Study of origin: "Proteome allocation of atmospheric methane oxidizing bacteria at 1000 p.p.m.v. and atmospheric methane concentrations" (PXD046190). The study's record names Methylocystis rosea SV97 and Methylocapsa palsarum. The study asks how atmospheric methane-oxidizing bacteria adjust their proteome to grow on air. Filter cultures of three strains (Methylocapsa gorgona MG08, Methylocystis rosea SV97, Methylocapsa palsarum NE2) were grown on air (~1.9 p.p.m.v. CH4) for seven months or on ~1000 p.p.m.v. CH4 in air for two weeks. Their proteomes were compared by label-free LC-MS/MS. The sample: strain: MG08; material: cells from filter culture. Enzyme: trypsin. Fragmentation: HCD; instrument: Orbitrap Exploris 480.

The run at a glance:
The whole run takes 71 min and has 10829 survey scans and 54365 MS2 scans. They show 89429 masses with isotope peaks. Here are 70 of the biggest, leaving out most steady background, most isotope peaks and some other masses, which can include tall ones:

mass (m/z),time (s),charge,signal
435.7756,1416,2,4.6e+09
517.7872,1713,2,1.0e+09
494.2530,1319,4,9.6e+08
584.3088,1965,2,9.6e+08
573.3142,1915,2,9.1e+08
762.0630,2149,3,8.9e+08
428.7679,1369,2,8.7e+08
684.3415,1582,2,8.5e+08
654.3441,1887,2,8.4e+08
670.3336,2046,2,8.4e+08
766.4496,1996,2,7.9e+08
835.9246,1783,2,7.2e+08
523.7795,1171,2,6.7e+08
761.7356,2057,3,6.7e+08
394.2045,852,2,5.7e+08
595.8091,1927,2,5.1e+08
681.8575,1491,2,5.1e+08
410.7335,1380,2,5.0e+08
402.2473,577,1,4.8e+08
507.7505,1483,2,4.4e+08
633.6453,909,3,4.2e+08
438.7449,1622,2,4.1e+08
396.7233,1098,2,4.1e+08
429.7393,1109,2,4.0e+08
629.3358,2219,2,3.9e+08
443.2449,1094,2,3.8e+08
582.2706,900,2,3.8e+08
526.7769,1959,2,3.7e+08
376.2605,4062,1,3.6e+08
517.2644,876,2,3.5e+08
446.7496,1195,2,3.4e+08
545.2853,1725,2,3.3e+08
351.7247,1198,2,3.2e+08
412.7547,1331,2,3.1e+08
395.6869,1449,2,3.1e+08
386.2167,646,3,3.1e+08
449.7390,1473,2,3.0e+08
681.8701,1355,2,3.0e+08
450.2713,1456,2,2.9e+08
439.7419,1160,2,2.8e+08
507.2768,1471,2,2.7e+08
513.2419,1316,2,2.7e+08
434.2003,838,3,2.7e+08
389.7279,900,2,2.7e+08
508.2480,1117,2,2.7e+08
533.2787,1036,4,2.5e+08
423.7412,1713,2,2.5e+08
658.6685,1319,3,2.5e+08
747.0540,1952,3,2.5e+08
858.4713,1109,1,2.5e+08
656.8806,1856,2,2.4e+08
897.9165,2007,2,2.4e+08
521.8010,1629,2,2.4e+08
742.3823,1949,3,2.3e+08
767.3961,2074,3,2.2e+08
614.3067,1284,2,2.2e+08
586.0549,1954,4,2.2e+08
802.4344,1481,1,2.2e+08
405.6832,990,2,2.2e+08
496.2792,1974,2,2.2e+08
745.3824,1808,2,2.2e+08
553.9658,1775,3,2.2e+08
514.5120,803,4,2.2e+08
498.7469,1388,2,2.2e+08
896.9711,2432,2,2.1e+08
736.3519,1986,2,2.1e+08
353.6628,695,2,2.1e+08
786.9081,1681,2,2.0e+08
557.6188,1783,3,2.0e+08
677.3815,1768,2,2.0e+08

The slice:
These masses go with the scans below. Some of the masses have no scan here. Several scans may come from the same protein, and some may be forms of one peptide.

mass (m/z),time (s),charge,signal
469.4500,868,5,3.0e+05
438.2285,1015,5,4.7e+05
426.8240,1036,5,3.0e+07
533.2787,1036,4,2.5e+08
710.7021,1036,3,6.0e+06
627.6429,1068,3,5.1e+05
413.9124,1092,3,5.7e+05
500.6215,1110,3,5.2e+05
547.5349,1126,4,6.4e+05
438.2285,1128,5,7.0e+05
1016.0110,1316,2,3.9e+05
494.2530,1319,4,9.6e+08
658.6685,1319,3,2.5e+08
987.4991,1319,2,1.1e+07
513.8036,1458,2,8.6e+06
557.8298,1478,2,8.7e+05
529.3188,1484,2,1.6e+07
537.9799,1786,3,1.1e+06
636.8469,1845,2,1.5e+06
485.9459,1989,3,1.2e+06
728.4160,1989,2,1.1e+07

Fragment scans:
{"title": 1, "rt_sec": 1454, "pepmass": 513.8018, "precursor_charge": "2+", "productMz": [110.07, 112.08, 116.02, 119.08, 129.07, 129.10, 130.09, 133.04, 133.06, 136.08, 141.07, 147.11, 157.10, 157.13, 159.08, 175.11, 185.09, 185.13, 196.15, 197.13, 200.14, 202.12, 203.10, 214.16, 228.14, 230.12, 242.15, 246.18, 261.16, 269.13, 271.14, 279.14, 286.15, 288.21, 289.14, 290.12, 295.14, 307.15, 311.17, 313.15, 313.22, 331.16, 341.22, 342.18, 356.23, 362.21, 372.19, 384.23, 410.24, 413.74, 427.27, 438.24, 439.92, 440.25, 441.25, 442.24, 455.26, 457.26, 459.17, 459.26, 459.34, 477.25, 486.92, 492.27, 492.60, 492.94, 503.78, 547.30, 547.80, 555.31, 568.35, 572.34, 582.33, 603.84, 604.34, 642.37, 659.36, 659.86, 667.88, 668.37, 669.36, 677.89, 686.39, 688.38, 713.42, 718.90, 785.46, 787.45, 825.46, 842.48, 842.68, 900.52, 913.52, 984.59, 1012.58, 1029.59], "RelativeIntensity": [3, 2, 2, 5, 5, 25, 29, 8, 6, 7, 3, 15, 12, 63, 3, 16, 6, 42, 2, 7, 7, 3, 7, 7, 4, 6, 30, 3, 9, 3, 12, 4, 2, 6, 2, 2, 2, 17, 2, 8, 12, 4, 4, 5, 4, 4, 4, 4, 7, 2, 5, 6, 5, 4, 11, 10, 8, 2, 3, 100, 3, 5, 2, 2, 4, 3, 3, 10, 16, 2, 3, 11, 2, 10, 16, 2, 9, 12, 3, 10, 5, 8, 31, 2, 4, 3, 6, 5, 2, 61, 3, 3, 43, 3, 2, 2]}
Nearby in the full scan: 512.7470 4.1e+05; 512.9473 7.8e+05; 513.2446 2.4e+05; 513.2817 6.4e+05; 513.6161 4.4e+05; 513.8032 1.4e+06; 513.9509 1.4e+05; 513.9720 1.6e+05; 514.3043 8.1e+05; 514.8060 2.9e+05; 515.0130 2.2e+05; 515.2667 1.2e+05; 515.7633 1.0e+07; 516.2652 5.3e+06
Putative peptide: IAGVNIPTNK
Match confidence: near certain, 99%
Matched peaks: 129.07 [internal-AG] | 129.10 [y1-H2O+] | 130.09 [y1-NH3+] | 147.11 [y1+] | 157.10 [internal-GV] | 157.13 [a2+] | 185.13 [b2+] | 200.14 [internal-NI-CO] | 214.16 [a3+] | 228.14 [internal-NI] | 242.15 [b3+] | 261.16 [y2+] | 271.14 [internal-GVN] | 295.14 [internal-PTN-H2O] | 313.15 [internal-PTN] | 313.22 [a4+] | 341.22 [b4+] | 342.18 [internal-AGVN] | 362.21 [y3+] | 384.23 [y7-H2O++] | 427.27 [a5+] | 438.24 [b5-NH3+] | 441.25 [y4-H2O+] | 442.24 [y4-NH3+] | 455.26 [b5+] | 457.26 [y9++] | 459.26 [y4+] | 555.31 [y5-NH3+] | 568.35 [b6+] | 572.34 [y5+] | 668.37 [y6-H2O+] | 669.36 [y6-NH3+] | 686.39 [y6+] | 785.46 [y7+] | 825.46 [y8-NH3+] | 842.48 [y8+] | 913.52 [y9+]

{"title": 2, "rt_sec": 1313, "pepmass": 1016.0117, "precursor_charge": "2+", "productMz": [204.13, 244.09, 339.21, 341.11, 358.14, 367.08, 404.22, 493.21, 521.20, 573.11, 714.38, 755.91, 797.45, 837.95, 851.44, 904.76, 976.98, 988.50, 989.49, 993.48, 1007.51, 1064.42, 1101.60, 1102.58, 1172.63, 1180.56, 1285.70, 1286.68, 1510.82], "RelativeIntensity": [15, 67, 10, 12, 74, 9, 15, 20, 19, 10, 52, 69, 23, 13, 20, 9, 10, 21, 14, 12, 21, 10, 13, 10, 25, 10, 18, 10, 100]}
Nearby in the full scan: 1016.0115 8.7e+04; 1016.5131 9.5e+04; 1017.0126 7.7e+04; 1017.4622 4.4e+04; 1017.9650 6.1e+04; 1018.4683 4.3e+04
Putative peptide: DQNYPGAIAIHHPNVAEK[Carbamidomethyl]
Match confidence: toss-up, 55%
Not ruled out: DQNYPGAIAIHHPNVAE[Carbamidomethyl]K [long shot, 15%]; something unlisted [long shot, 30%]
Matched peaks for the first candidate: 204.13 [y1+] | 244.09 [b2+] | 339.21 [internal-PGAI] | 341.11 [b3-NH3+] | 358.14 [b3+] | 404.22 [y3+] | 493.21 [a4+] | 521.20 [b4+] | 714.38 [y6+] | 755.91 [y14++] | 851.44 [y7+] | 988.50 [y8+] | 1007.51 [p-NH3++] | 1101.60 [y9+] | 1172.63 [y10+] | 1180.56 [b11+] | 1285.70 [y11+] | 1510.82 [y14+]

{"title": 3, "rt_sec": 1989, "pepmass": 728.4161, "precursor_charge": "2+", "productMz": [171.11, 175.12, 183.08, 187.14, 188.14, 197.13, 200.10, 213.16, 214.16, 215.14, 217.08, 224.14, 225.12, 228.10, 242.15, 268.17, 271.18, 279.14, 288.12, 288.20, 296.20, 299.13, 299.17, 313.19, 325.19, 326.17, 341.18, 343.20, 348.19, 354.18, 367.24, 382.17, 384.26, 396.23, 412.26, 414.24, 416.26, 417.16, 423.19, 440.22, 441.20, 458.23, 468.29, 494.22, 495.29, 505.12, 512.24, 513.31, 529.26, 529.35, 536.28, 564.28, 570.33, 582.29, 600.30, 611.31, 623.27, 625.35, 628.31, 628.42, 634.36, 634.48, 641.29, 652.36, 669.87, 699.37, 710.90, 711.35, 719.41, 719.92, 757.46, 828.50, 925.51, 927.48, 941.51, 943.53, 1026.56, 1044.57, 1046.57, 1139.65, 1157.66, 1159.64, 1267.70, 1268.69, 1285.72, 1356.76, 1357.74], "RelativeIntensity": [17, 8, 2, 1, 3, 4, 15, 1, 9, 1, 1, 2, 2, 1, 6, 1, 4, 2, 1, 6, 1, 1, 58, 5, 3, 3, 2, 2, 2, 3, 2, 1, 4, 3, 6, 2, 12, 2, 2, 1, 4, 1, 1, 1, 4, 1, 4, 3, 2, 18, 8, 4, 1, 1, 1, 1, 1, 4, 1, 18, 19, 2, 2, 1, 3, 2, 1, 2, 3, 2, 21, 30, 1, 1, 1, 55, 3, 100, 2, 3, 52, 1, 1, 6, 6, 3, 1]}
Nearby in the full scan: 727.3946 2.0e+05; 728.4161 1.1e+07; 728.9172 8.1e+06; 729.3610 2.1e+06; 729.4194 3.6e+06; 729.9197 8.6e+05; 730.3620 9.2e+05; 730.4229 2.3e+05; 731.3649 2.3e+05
Putative peptide: VAQLTDAEVLQIR
Match confidence: near certain, 99%
Matched peaks: 171.11 [b2+] | 175.12 [y1+] | 187.14 [internal-LT-CO] | 197.13 [internal-LT-H2O] | 200.10 [internal-AQ] | 213.16 [internal-VL] | 214.16 [internal-QL-CO] | 215.14 [internal-LT] | 217.08 [internal-TD] | 242.15 [internal-QL] | 271.18 [a3+] | 288.12 [internal-TDA] | 288.20 [y2+] | 299.17 [b3+] | 313.19 [internal-AQL] | 325.19 [internal-QLT-H2O] | 343.20 [internal-QLT] | 384.26 [a4+] | 412.26 [b4+] | 414.24 [internal-AQLT] | 416.26 [y3+] | 417.16 [internal-TDAE] | 458.23 [internal-QLTD] | 495.29 [b5-H2O+] | 513.31 [b5+] | 529.35 [y4+] | 570.33 [y10-H2O++] | 611.31 [b6-NH3+] | 628.42 [y5+] | 634.36 [y11-H2O++] | 669.87 [y12-H2O++] | 699.37 [b7+] | 719.41 [p-H2O++] | 757.46 [y6+] | 828.50 [y7+] | 925.51 [y8-H2O+] | 927.48 [b9+] | 943.53 [y8+] | 1026.56 [y9-H2O+] | 1044.57 [y9+] | 1139.65 [y10-H2O+] | 1157.66 [y10+] | 1267.70 [y11-H2O+] | 1268.69 [y11-NH3+] | 1285.72 [y11+] | 1356.76 [y12+]

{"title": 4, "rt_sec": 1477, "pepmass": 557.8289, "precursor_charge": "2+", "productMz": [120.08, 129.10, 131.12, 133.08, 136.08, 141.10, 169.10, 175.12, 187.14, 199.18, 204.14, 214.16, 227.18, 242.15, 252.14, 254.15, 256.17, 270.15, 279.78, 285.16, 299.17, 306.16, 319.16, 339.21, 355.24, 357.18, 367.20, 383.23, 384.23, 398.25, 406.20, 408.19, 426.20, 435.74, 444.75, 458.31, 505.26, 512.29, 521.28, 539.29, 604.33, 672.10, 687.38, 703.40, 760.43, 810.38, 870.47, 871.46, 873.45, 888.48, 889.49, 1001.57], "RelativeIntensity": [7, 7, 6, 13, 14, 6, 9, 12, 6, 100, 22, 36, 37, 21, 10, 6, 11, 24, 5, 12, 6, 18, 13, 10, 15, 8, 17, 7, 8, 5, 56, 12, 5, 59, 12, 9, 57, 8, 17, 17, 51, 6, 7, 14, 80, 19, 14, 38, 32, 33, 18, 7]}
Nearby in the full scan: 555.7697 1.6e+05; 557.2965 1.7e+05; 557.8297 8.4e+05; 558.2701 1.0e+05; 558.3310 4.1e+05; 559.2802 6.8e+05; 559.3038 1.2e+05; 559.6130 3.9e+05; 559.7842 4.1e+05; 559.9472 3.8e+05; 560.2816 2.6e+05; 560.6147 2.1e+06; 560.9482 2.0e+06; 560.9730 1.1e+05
Putative peptide: ILQGVVVSDK[Carbamidomethyl]
Match confidence: toss-up, 45%
Not ruled out: ILQGVVVSD[Carbamidomethyl]K [long shot, 30%]; something unlisted [long shot, 25%]
Matched peaks for the first candidate: 199.18 [a2+] | 204.14 [y1+] | 214.16 [internal-LQ-CO] | 227.18 [b2+] | 242.15 [internal-LQ] | 256.17 [internal-GVV] | 285.16 [internal-QGV] | 299.17 [internal-LQG] | 319.16 [y2+] | 355.24 [b3+] | 384.23 [internal-QGVV] | 406.20 [y3+] | 435.74 [y8-H2O++] | 444.75 [y8++] | 505.26 [y4+] | 604.33 [y5+] | 703.40 [y6+] | 760.43 [y7+] | 870.47 [y8-H2O+] | 871.46 [y8-NH3+] | 1001.57 [y9+]

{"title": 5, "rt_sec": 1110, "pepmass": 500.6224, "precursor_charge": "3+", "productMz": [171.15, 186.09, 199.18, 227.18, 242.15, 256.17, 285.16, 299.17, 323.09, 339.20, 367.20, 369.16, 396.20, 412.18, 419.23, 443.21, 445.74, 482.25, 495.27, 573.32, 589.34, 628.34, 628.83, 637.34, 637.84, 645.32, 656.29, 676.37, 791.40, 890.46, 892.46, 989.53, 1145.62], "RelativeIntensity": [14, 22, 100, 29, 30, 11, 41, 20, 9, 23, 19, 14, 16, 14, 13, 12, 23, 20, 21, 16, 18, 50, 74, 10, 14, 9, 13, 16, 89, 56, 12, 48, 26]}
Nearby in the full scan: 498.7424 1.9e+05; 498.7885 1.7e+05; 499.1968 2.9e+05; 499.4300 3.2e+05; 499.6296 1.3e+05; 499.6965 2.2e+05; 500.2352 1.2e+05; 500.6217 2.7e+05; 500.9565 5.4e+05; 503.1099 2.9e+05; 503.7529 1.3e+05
Putative peptide: ILQGVVVSDK[Carbamidomethyl]QEK
Match confidence: toss-up, 50%
Not ruled out: ILQGVVVSDKQE[Carbamidomethyl]K [long shot, 20%]; something unlisted [long shot, 30%]
Matched peaks for the first candidate: 186.09 [internal-QG] | 199.18 [a2+] | 227.18 [b2+] | 242.15 [internal-LQ] | 256.17 [internal-GVV] | 285.16 [internal-QGV] | 299.17 [internal-LQG] | 396.20 [y6++] | 445.74 [y7++] | 495.27 [y8++] | 589.34 [y4+] | 628.34 [y11-H2O++] | 628.83 [y11-NH3++] | 637.34 [y11++] | 637.84 [y11++ isotope] | 791.40 [y6+] | 890.46 [y7+] | 989.53 [y8+] | 1145.62 [y10+]

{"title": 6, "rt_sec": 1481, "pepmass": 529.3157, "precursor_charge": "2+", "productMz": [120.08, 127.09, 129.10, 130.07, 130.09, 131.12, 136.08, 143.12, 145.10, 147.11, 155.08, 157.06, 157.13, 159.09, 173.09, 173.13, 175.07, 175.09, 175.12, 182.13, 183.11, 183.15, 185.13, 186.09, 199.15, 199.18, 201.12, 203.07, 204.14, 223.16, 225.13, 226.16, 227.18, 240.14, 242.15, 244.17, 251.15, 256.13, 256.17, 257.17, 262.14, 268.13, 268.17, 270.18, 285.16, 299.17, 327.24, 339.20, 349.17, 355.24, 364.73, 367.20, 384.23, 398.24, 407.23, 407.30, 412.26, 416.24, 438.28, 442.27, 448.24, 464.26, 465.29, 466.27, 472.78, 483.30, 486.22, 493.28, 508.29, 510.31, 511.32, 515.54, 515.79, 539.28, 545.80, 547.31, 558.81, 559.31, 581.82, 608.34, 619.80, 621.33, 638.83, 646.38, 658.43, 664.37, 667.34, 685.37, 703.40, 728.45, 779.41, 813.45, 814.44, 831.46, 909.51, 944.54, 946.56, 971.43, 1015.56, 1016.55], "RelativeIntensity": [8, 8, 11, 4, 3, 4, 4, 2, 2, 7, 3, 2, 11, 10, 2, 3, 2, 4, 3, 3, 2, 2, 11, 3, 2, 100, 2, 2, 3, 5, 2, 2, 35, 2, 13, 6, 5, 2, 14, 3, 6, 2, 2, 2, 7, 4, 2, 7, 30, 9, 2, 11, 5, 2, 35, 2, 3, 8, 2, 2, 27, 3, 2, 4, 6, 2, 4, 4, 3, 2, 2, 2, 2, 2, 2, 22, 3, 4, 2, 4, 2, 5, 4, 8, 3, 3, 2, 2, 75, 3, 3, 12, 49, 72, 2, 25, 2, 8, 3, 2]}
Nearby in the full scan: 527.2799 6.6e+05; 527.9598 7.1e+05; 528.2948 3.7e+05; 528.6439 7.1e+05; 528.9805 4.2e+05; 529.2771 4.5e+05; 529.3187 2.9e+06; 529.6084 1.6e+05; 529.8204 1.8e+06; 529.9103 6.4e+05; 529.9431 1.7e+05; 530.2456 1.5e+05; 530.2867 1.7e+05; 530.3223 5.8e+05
Putative peptide: ILQGVVVSDK
Match confidence: very likely, 90%
Matched peaks: 129.10 [y1-H2O+] | 130.09 [y1-NH3+] | 147.11 [y1+] | 175.07 [internal-SD-CO] | 186.09 [internal-QG] | 199.15 [internal-VV] | 199.18 [a2+] | 203.07 [internal-SD] | 227.18 [b2+] | 242.15 [internal-LQ] | 256.17 [internal-GVV] | 262.14 [y2+] | 285.16 [internal-QGV] | 299.17 [internal-LQG] | 327.24 [a3+] | 349.17 [y3+] | 355.24 [b3+] | 384.23 [internal-QGVV] | 398.24 [internal-LQGV] | 407.23 [y8-H2O++] | 412.26 [b4+] | 416.24 [y8++] | 448.24 [y4+] | 464.26 [y9-NH3++] | 472.78 [y9++] | 547.31 [y5+] | 646.38 [y6+] | 703.40 [y7+] | 813.45 [y8-H2O+] | 814.44 [y8-NH3+] | 831.46 [y8+] | 944.54 [y9+]

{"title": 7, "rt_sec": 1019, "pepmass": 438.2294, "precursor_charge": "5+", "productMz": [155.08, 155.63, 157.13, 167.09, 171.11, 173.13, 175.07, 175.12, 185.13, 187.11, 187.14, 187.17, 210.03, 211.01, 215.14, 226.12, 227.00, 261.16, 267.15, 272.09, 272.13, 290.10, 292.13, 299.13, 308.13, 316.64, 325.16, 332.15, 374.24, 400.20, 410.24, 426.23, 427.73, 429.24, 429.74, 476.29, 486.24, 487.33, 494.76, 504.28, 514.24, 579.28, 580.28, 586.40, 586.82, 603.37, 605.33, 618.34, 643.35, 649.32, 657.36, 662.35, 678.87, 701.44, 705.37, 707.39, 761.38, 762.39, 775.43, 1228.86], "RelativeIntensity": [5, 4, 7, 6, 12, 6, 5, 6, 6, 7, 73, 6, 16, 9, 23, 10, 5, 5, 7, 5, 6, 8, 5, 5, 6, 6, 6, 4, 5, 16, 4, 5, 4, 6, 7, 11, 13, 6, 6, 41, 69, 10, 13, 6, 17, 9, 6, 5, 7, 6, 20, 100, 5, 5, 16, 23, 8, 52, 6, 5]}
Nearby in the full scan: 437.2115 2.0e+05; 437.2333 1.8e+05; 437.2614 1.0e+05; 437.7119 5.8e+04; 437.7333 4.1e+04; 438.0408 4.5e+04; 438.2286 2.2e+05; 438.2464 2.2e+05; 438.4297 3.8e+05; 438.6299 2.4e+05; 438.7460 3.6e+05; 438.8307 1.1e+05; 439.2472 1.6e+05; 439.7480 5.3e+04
Putative peptide: RDQNYPGAIAIHH[Carbamidomethyl]PNVAEK
Match confidence: likely, 65%
Not ruled out: RDQNYPGAIAIH[Carbamidomethyl]HPNVAEK [long shot, 10%]; something unlisted [long shot, 25%]
Matched peaks for the first candidate: 226.12 [internal-PGA] | 272.13 [b2+] | 400.20 [b3+] | 410.24 [internal-PGAIA] | 426.23 [y7++] | 429.24 [y11+++] | 486.24 [y8-NH3++] | 494.76 [y8++] | 504.28 [y14+++] | 514.24 [b4+] | 586.82 [y10++] | 643.35 [y11++] | 657.36 [y6+] | 678.87 [y12++] | 707.39 [y13++]

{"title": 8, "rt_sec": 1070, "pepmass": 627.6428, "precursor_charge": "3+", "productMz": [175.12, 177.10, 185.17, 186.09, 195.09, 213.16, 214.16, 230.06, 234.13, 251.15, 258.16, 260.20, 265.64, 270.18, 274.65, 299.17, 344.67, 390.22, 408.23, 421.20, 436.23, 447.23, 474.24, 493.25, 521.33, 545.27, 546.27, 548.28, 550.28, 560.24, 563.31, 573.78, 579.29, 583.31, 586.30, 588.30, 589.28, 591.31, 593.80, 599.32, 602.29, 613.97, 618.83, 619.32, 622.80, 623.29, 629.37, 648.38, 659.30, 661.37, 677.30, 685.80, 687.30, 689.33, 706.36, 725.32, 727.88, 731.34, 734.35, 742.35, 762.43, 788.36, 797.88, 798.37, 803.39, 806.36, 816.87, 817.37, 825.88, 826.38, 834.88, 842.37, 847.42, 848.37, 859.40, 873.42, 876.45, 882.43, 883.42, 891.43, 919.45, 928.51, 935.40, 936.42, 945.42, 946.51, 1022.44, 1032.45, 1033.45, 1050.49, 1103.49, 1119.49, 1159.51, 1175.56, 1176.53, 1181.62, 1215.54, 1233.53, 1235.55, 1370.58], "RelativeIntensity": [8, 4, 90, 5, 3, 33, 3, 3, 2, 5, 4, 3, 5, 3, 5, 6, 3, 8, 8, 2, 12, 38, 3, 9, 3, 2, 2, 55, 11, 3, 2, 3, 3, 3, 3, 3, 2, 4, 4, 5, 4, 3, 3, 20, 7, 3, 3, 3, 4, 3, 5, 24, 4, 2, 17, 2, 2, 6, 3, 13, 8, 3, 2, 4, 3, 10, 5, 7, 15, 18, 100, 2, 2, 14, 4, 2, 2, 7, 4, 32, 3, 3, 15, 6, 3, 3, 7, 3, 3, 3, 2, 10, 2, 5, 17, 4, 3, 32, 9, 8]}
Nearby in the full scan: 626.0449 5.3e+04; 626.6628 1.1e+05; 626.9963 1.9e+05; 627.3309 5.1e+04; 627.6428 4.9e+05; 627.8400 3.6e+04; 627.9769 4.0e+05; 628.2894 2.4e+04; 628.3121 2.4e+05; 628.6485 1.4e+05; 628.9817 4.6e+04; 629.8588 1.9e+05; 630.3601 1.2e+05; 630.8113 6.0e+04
Putative peptide: VLGQLHGGPSS[Dehydrated]C[Carbamidomethyl]SATGTNR
Match confidence: very likely, 85%
Not ruled out: something unlisted [long shot, 15%]
Matched peaks: 175.12 [y1+] | 185.17 [a2+] | 186.09 [internal-GQ] | 195.09 [internal-HG] | 213.16 [b2+] | 230.06 [internal-S[Dehydrated]C[Carbamidomethyl]] | 251.15 [internal-LH] | 265.64 [y5-H2O++] | 270.18 [b3+] | 274.65 [y5++] | 299.17 [internal-LGQ] | 344.67 [y7-H2O++] | 390.22 [y3+] | 436.23 [internal-GQLH] | 447.23 [y4+] | 548.28 [y5+] | 560.24 [y11++] | 579.29 [b12-H2O++] | 602.29 [y6-NH3+] | 619.32 [y6+] | 622.80 [b13-H2O++] | 623.29 [b13-NH3++] | 648.38 [b6+] | 685.80 [y14++] | 689.33 [y7-NH3+] | 706.36 [y7+] | 742.35 [y15++] | 762.43 [b8+] | 788.36 [b17-NH3++] | 806.36 [y16++] | 825.88 [y17-H2O++] | 826.38 [y17-NH3++] | 834.88 [y17++] | 848.37 [y8-H2O+] | 882.43 [y18-H2O++] | 891.43 [y18++] | 928.51 [b10-H2O+] | 935.40 [y9+] | 946.51 [b10+] | 1022.44 [y10+] | 1119.49 [y11+] | 1175.56 [b12+] | 1176.53 [y12+] | 1215.54 [y13-H2O+] | 1233.53 [y13+] | 1370.58 [y14+]

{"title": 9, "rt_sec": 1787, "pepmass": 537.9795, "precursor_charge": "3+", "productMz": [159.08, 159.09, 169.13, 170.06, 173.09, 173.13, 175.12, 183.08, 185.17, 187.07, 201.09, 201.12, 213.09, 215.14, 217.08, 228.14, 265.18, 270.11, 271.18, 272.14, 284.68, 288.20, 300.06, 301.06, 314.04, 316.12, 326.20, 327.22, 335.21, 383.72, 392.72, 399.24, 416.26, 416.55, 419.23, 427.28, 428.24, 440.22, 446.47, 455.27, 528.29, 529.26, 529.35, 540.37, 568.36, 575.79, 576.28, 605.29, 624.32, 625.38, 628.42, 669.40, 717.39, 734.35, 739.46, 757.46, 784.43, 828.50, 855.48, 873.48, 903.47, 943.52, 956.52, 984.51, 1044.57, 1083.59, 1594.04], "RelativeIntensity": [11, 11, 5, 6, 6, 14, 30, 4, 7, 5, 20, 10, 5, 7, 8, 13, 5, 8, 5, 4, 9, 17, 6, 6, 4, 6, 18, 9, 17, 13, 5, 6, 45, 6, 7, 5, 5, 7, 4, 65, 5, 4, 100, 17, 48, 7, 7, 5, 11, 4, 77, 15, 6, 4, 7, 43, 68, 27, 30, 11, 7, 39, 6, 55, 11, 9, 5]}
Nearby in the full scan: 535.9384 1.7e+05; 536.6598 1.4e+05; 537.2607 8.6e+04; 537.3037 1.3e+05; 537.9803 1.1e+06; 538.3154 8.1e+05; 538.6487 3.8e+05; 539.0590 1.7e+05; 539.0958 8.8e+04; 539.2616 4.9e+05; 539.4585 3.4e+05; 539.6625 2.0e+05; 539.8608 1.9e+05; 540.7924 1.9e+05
Against scan 3, this peptide measures about 156.10 Da heavier. Recurring here: that scan's y2+, y3+, y4+, y5+, y6+, y7+, y8+ and y9+. Shifted by that mass: that scan's b2+ to 327.22 (b3+ here), b3+ to 455.27 (b4+ here), b4+ to 568.36 (b5+ here), b5+ to 669.40 (b6+ here), b7+ to 855.48 (b8+ here).
Putative peptide: RVAQLTDAEVLQIR
Match confidence: near certain, 99%
Matched peaks: 159.08 [internal-DA-CO] | 173.09 [internal-AE-CO] | 175.12 [y1+] | 183.08 [internal-AE-H2O] | 187.07 [internal-DA] | 201.09 [internal-AE] | 215.14 [internal-LT] | 217.08 [internal-TD] | 228.14 [b4++] | 265.18 [y4++] | 271.18 [y2-NH3+] | 284.68 [b5++] | 288.20 [y2+] | 316.12 [internal-DAE] | 326.20 [b6-H2O++] | 327.22 [b3+] | 335.21 [b6++] | 383.72 [b7-H2O++] | 392.72 [b7++] | 399.24 [y3-NH3+] | 416.26 [y3+] | 419.23 [b8-H2O++] | 427.28 [a4+] | 428.24 [b8++] | 455.27 [b4+] | 529.35 [y4+] | 540.37 [a5+] | 568.36 [b5+] | 628.42 [y5+] | 669.40 [b6+] | 739.46 [y6-H2O+] | 757.46 [y6+] | 784.43 [b7+] | 828.50 [y7+] | 855.48 [b8+] | 943.52 [y8+] | 956.52 [a9+] | 984.51 [b9+] | 1044.57 [y9+] | 1083.59 [b10+]

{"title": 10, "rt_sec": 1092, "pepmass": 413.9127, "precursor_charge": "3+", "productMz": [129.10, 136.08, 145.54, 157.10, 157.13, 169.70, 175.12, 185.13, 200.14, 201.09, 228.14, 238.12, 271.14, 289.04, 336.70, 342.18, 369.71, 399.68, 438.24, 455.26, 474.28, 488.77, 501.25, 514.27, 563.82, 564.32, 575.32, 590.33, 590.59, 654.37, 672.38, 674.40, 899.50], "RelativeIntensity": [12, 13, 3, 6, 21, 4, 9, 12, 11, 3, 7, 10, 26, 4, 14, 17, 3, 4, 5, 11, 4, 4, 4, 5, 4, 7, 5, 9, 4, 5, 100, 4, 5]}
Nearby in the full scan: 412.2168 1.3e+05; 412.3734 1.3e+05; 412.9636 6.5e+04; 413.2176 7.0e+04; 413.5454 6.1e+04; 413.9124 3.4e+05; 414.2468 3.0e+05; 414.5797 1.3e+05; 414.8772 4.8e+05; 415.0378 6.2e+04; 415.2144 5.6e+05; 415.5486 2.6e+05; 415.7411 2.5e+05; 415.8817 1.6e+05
Compared with scan 1, the neutral mass is about 213.13 Da heavier. The peaks in common include scan 1's b2+ and b5+. Shifted by that mass, divided by the ion's charge: scan 1's y2+ to 474.28 (y3+ here), y3+ to 575.32 (y4+ here), y4+ to 672.38 (y5+ here), y6+ to 899.50 (y7+ here), y9++ to 563.82 (y10++ here).
Putative peptide: IAGVNIPTNK[Carbamidomethyl]R
Match confidence: likely, 75%
Not ruled out: something unlisted [long shot, 25%]
Matched peaks: 129.10 [internal-GV-CO] | 157.10 [internal-GV] | 157.13 [a2+] | 175.12 [y1+] | 185.13 [b2+] | 200.14 [internal-NI-CO] | 228.14 [internal-NI] | 271.14 [internal-GVN] | 336.70 [y5++] | 342.18 [internal-AGVN] | 438.24 [b5-NH3+] | 455.26 [b5+] | 474.28 [y3+] | 563.82 [y10++] | 575.32 [y4+] | 654.37 [y5-H2O+] | 672.38 [y5+] | 899.50 [y7+]

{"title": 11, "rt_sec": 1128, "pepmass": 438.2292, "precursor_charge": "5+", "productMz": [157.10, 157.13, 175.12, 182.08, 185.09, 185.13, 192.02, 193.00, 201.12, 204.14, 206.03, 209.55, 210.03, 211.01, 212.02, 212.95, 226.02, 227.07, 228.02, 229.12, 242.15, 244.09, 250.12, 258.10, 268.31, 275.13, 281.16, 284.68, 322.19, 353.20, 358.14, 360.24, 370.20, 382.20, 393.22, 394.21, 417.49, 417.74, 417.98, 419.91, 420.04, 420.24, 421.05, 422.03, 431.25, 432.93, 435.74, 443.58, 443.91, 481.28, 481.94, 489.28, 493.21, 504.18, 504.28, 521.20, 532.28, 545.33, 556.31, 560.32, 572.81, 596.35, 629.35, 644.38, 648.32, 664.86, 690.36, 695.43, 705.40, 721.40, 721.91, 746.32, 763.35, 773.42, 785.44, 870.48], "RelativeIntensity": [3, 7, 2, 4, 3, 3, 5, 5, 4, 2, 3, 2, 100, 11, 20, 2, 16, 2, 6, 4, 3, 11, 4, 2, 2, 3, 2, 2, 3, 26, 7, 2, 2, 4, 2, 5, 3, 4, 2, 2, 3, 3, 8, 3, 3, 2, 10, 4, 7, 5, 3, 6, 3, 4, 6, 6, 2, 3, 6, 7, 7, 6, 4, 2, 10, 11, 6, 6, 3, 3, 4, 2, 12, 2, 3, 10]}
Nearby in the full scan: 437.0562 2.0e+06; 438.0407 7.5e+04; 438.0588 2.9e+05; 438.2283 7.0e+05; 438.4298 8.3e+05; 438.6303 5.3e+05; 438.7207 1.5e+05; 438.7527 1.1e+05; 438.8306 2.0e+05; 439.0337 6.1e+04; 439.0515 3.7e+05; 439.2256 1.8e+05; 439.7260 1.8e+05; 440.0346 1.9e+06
Putative peptide: DQNYPGAIAIHHPNVAEK[Carbamidomethyl]R
Match confidence: very likely, 85%
Not ruled out: DQNYPGAIAIHHPNVAE[Carbamidomethyl]KR [long shot, 5%]
Matched peaks for the first candidate: 175.12 [y1+] | 227.07 [b2-NH3+] | 242.15 [internal-GAI] | 244.09 [b2+] | 322.19 [internal-AIH] | 358.14 [b3+] | 360.24 [y2+] | 382.20 [y9+++] | 419.91 [y10+++] | 420.24 [y10+++ isotope] | 435.74 [y7++] | 443.58 [y11+++] | 481.28 [y12+++] | 489.28 [y3+] | 493.21 [a4+] | 504.18 [b4-NH3+] | 504.28 [y8++] | 521.20 [b4+] | 556.31 [y15+++] | 560.32 [y4+] | 572.81 [y9++] | 629.35 [y10++] | 664.86 [y11++] | 721.40 [y12++] | 721.91 [y12++ isotope] | 746.32 [b7+] | 773.42 [y6+] | 785.44 [y14++] | 870.48 [y7+]

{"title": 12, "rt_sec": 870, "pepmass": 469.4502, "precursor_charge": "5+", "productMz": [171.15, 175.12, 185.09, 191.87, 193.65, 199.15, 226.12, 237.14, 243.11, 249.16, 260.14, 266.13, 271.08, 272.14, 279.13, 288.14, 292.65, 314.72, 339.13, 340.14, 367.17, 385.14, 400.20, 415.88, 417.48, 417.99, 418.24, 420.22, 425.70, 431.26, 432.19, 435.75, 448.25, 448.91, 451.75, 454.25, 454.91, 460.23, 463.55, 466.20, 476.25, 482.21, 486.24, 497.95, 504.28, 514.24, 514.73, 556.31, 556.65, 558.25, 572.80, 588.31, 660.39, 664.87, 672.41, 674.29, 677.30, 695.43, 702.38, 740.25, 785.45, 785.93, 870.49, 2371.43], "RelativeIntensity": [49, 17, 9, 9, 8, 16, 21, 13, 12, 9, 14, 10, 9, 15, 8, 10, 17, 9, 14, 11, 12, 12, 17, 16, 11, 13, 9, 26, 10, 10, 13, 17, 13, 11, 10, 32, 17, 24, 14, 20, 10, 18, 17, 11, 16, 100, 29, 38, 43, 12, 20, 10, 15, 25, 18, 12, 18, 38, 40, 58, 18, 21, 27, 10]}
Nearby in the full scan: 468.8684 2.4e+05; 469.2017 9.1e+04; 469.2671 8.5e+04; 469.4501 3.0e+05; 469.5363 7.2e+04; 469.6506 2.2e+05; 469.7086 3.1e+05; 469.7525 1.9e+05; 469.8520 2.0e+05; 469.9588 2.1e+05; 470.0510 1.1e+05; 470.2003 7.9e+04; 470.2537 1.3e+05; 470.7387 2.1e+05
Putative peptide: RDQNYPGAIAIHHPNVAEK[Carbamidomethyl]R
Match confidence: long shot, 20%
Not ruled out: RDQNYPGAIAIHHPNVAE[Carbamidomethyl]KR [long shot, 15%]; something unlisted [likely, 65%]
Matched peaks for the first candidate: 175.12 [y1+] | 226.12 [internal-PGA] | 272.14 [b2+] | 400.20 [b3+] | 432.19 [internal-NYPG] | 435.75 [y7++] | 486.24 [a4+] | 504.28 [y8++] | 514.24 [b4+] | 556.31 [y15+++] | 556.65 [y15+++ isotope] | 572.80 [y9++] | 664.87 [y11++] | 677.30 [b5+] | 785.45 [y14++] | 870.49 [y7+]

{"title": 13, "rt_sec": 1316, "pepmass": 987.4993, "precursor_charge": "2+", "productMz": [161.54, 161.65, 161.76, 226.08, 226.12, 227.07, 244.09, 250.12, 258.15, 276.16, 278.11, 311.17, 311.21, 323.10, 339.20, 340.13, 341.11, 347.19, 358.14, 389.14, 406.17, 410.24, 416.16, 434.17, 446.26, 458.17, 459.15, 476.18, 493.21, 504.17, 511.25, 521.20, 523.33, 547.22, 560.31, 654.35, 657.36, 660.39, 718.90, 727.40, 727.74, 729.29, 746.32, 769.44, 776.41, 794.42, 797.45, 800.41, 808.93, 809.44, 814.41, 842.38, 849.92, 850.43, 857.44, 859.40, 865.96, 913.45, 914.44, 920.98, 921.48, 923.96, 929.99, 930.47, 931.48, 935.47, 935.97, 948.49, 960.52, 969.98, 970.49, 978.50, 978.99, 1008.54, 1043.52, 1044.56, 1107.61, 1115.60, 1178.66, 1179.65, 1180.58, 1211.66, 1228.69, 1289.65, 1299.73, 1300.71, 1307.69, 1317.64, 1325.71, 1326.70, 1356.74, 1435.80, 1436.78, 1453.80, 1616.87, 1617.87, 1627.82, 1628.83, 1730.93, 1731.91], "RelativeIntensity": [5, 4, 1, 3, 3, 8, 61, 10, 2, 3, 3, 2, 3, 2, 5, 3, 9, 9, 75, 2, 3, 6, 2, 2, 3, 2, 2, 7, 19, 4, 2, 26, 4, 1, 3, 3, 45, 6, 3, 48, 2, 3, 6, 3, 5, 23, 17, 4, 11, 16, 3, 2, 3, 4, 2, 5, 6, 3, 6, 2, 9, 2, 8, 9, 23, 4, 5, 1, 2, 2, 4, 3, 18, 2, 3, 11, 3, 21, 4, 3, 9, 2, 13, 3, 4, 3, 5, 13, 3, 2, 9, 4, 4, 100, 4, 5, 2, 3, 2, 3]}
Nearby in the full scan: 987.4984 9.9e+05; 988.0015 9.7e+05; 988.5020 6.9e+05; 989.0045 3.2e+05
Against scan 11, the neutral mass is about 213.13 Da lighter. Recurring here: that scan's b2+, b3+, b4+ and b7+. Shifted by that mass: that scan's y3+ to 276.16 (y2+ here), y4+ to 347.19 (y3+ here), y6+ to 560.31 (y5+ here), y7+ to 657.36 (y6+ here).
Putative peptide: DQNYPGAIAIHHPNVAEK
Match confidence: near certain, 99%
Matched peaks: 226.08 [b2-H2O+] | 226.12 [internal-PGA] | 227.07 [b2-NH3+] | 244.09 [b2+] | 250.12 [internal-NY-CO] | 258.15 [y2-H2O+] | 276.16 [y2+] | 278.11 [internal-NY] | 339.20 [internal-PGAI] | 340.13 [b3-H2O+] | 341.11 [b3-NH3+] | 347.19 [y3+] | 358.14 [b3+] | 406.17 [internal-QNY] | 410.24 [internal-PGAIA] | 446.26 [y4+] | 493.21 [a4+] | 504.17 [b4-NH3+] | 511.25 [internal-PNVAE] | 521.20 [b4+] | 523.33 [internal-PGAIAI] | 560.31 [y5+] | 657.36 [y6+] | 727.40 [y14++] | 729.29 [b7-NH3+] | 746.32 [b7+] | 776.41 [y7-H2O+] | 794.42 [y7+] | 800.41 [y15-NH3++] | 808.93 [y15++] | 809.44 [y15++ isotope] | 814.41 [b15++] | 842.38 [b8-NH3+] | 849.92 [b16++] | 857.44 [y16-NH3++] | 859.40 [b8+] | 865.96 [y16++] | 914.44 [b17++] | 920.98 [y17-H2O++] | 921.48 [y17-NH3++] | 929.99 [y17++] | 931.48 [y8+] | 978.50 [p-H2O++] | 978.99 [p-NH3++] | 1043.52 [b10+] | 1044.56 [y9+] | 1115.60 [y10+] | 1180.58 [b11+] | 1211.66 [y11-NH3+] | 1228.69 [y11+] | 1289.65 [a12+] | 1299.73 [y12+] | 1317.64 [b12+] | 1356.74 [y13+] | 1435.80 [y14-H2O+] | 1436.78 [y14-NH3+] | 1453.80 [y14+] | 1616.87 [y15+] | 1617.87 [y15+ isotope] | 1627.82 [b15+] | 1628.83 [b15+ isotope] | 1730.93 [y16+] | 1731.91 [y16+ isotope]

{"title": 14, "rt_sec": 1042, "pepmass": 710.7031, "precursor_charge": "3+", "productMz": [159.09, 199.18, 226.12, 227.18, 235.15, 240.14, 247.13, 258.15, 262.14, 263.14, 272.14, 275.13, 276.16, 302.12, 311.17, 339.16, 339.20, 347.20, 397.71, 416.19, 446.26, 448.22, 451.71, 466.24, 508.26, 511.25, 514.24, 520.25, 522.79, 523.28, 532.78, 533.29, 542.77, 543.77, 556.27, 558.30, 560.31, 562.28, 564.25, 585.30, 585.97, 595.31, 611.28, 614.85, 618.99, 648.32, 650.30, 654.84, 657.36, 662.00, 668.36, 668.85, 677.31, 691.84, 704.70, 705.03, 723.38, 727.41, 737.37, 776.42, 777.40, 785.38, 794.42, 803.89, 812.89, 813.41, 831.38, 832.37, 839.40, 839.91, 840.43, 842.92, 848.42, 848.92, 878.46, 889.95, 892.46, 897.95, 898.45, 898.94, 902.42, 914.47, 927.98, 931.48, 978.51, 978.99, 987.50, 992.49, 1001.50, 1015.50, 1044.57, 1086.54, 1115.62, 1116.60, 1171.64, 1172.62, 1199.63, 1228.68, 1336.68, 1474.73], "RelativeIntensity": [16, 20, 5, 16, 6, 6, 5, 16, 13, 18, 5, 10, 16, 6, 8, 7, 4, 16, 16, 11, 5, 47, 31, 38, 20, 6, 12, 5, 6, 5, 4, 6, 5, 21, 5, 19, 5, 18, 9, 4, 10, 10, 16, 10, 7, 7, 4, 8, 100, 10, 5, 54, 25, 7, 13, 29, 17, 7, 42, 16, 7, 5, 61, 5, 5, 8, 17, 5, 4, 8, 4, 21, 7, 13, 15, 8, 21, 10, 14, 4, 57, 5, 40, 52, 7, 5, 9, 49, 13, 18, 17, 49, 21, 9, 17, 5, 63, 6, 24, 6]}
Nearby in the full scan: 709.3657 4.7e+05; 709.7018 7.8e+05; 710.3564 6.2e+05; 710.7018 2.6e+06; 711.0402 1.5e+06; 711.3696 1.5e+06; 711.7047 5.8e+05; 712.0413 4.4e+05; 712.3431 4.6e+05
Compared with scan 13, the neutral mass is about 156.10 Da heavier. The peaks in common include that scan's y4+, y5+, y6+, y7+, y8+, y9+, y11+ and y14++. Moved by the same mass: that scan's b3+ to 514.24 (b4+ here), b4+ to 677.31 (b5+ here), b7+ to 902.42 (b8+ here), b8+ to 1015.50 (b9+ here), b10+ to 1199.63 (b11+ here).
Putative peptide: RDQNYPGAIAIHHPNVAEK
Match confidence: near certain, 99%
Matched peaks: 247.13 [internal-HH-CO] | 258.15 [y2-H2O+] | 272.14 [b2+] | 275.13 [internal-HH] | 276.16 [y2+] | 311.17 [internal-PNV] | 339.16 [b5++] | 339.20 [internal-PGAI] | 347.20 [y3+] | 397.71 [y7++] | 416.19 [b7++] | 446.26 [y4+] | 451.71 [b8++] | 466.24 [y8++] | 508.26 [b9++] | 511.25 [internal-PNVAE] | 514.24 [b4+] | 522.79 [y9++] | 543.77 [b10++] | 558.30 [y10++] | 560.31 [y5+] | 614.85 [y11++] | 657.36 [y6+] | 668.85 [b12++] | 677.31 [b5+] | 704.70 [p-H2O+++] | 705.03 [p-NH3+++] | 727.41 [y14++] | 737.37 [b13++] | 776.42 [y7-H2O+] | 777.40 [y7-NH3+] | 794.42 [y7+] | 831.38 [b7+] | 842.92 [b15++] | 892.46 [b16++] | 902.42 [b8+] | 927.98 [b17++] | 931.48 [y8+] | 978.99 [y18-NH3++] | 987.50 [y18++] | 992.49 [b18++] | 1015.50 [b9+] | 1044.57 [y9+] | 1086.54 [b10+] | 1199.63 [b11+] | 1228.68 [y11+] | 1336.68 [b12+]

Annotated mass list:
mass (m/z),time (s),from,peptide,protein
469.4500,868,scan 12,RDQNYPGAIAIHHPNVAEK[Carbamidomethyl]R (only a guess),"Protease 1 (P15636) of Achromobacter lyticus, a contaminant, if the peptide is right"
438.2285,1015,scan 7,RDQNYPGAIAIHH[Carbamidomethyl]PNVAEK (uncertain),"Protease 1 (P15636) of Achromobacter lyticus, a contaminant, if the peptide is right"
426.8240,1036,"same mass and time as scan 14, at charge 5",RDQNYPGAIAIHHPNVAEK,"Protease 1 (P15636) of Achromobacter lyticus, a contaminant"
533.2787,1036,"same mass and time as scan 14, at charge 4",RDQNYPGAIAIHHPNVAEK,"Protease 1 (P15636) of Achromobacter lyticus, a contaminant"
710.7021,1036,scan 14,RDQNYPGAIAIHHPNVAEK,"Protease 1 (P15636) of Achromobacter lyticus, a contaminant"
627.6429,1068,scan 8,VLGQLHGGPSS[Dehydrated]C[Carbamidomethyl]SATGTNR,"Protease 1 (P15636) of Achromobacter lyticus, a contaminant"
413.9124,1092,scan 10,IAGVNIPTNK[Carbamidomethyl]R (uncertain),"rpsM, if the peptide is right"
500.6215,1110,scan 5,ILQGVVVSDK[Carbamidomethyl]QEK (only a guess),"rpsQ, if the peptide is right"
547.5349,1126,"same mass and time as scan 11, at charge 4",DQNYPGAIAIHHPNVAEK[Carbamidomethyl]R (site uncertain),"Protease 1 (P15636) of Achromobacter lyticus, a contaminant"
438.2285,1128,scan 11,DQNYPGAIAIHHPNVAEK[Carbamidomethyl]R (site uncertain),"Protease 1 (P15636) of Achromobacter lyticus, a contaminant"
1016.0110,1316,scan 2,DQNYPGAIAIHHPNVAEK[Carbamidomethyl] (uncertain),"Protease 1 (P15636) of Achromobacter lyticus, a contaminant, if the peptide is right"
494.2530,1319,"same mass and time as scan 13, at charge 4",DQNYPGAIAIHHPNVAEK,"Protease 1 (P15636) of Achromobacter lyticus, a contaminant"
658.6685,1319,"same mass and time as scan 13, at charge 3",DQNYPGAIAIHHPNVAEK,"Protease 1 (P15636) of Achromobacter lyticus, a contaminant"
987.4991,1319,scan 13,DQNYPGAIAIHHPNVAEK,"Protease 1 (P15636) of Achromobacter lyticus, a contaminant"
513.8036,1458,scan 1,IAGVNIPTNK,rpsM
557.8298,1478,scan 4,ILQGVVVSDK[Carbamidomethyl] (only a guess),"rpsQ, if the peptide is right"
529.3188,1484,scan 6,ILQGVVVSDK,rpsQ
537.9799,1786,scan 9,RVAQLTDAEVLQIR,rpsM
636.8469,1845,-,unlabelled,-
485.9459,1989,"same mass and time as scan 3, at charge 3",VAQLTDAEVLQIR,rpsM
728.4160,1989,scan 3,VAQLTDAEVLQIR,rpsM

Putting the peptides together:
- Scans 1, 3 and 9: 3 peptides of Small ribosomal subunit protein uS13 (rpsM, A0A3G8M672, Methylocystis rosea). These scans cover residues 4-13 and 44-57 of its 122 residues. Scan 10 may belong here too.
- Scans 8, 11, 13 and 14: 4 peptides of Protease 1 (P15636, Achromobacter lyticus), a common contaminant. These scans cover residues 342-361 and 410-428 of its 653 residues. Scans 2, 7 and 12 may belong here too.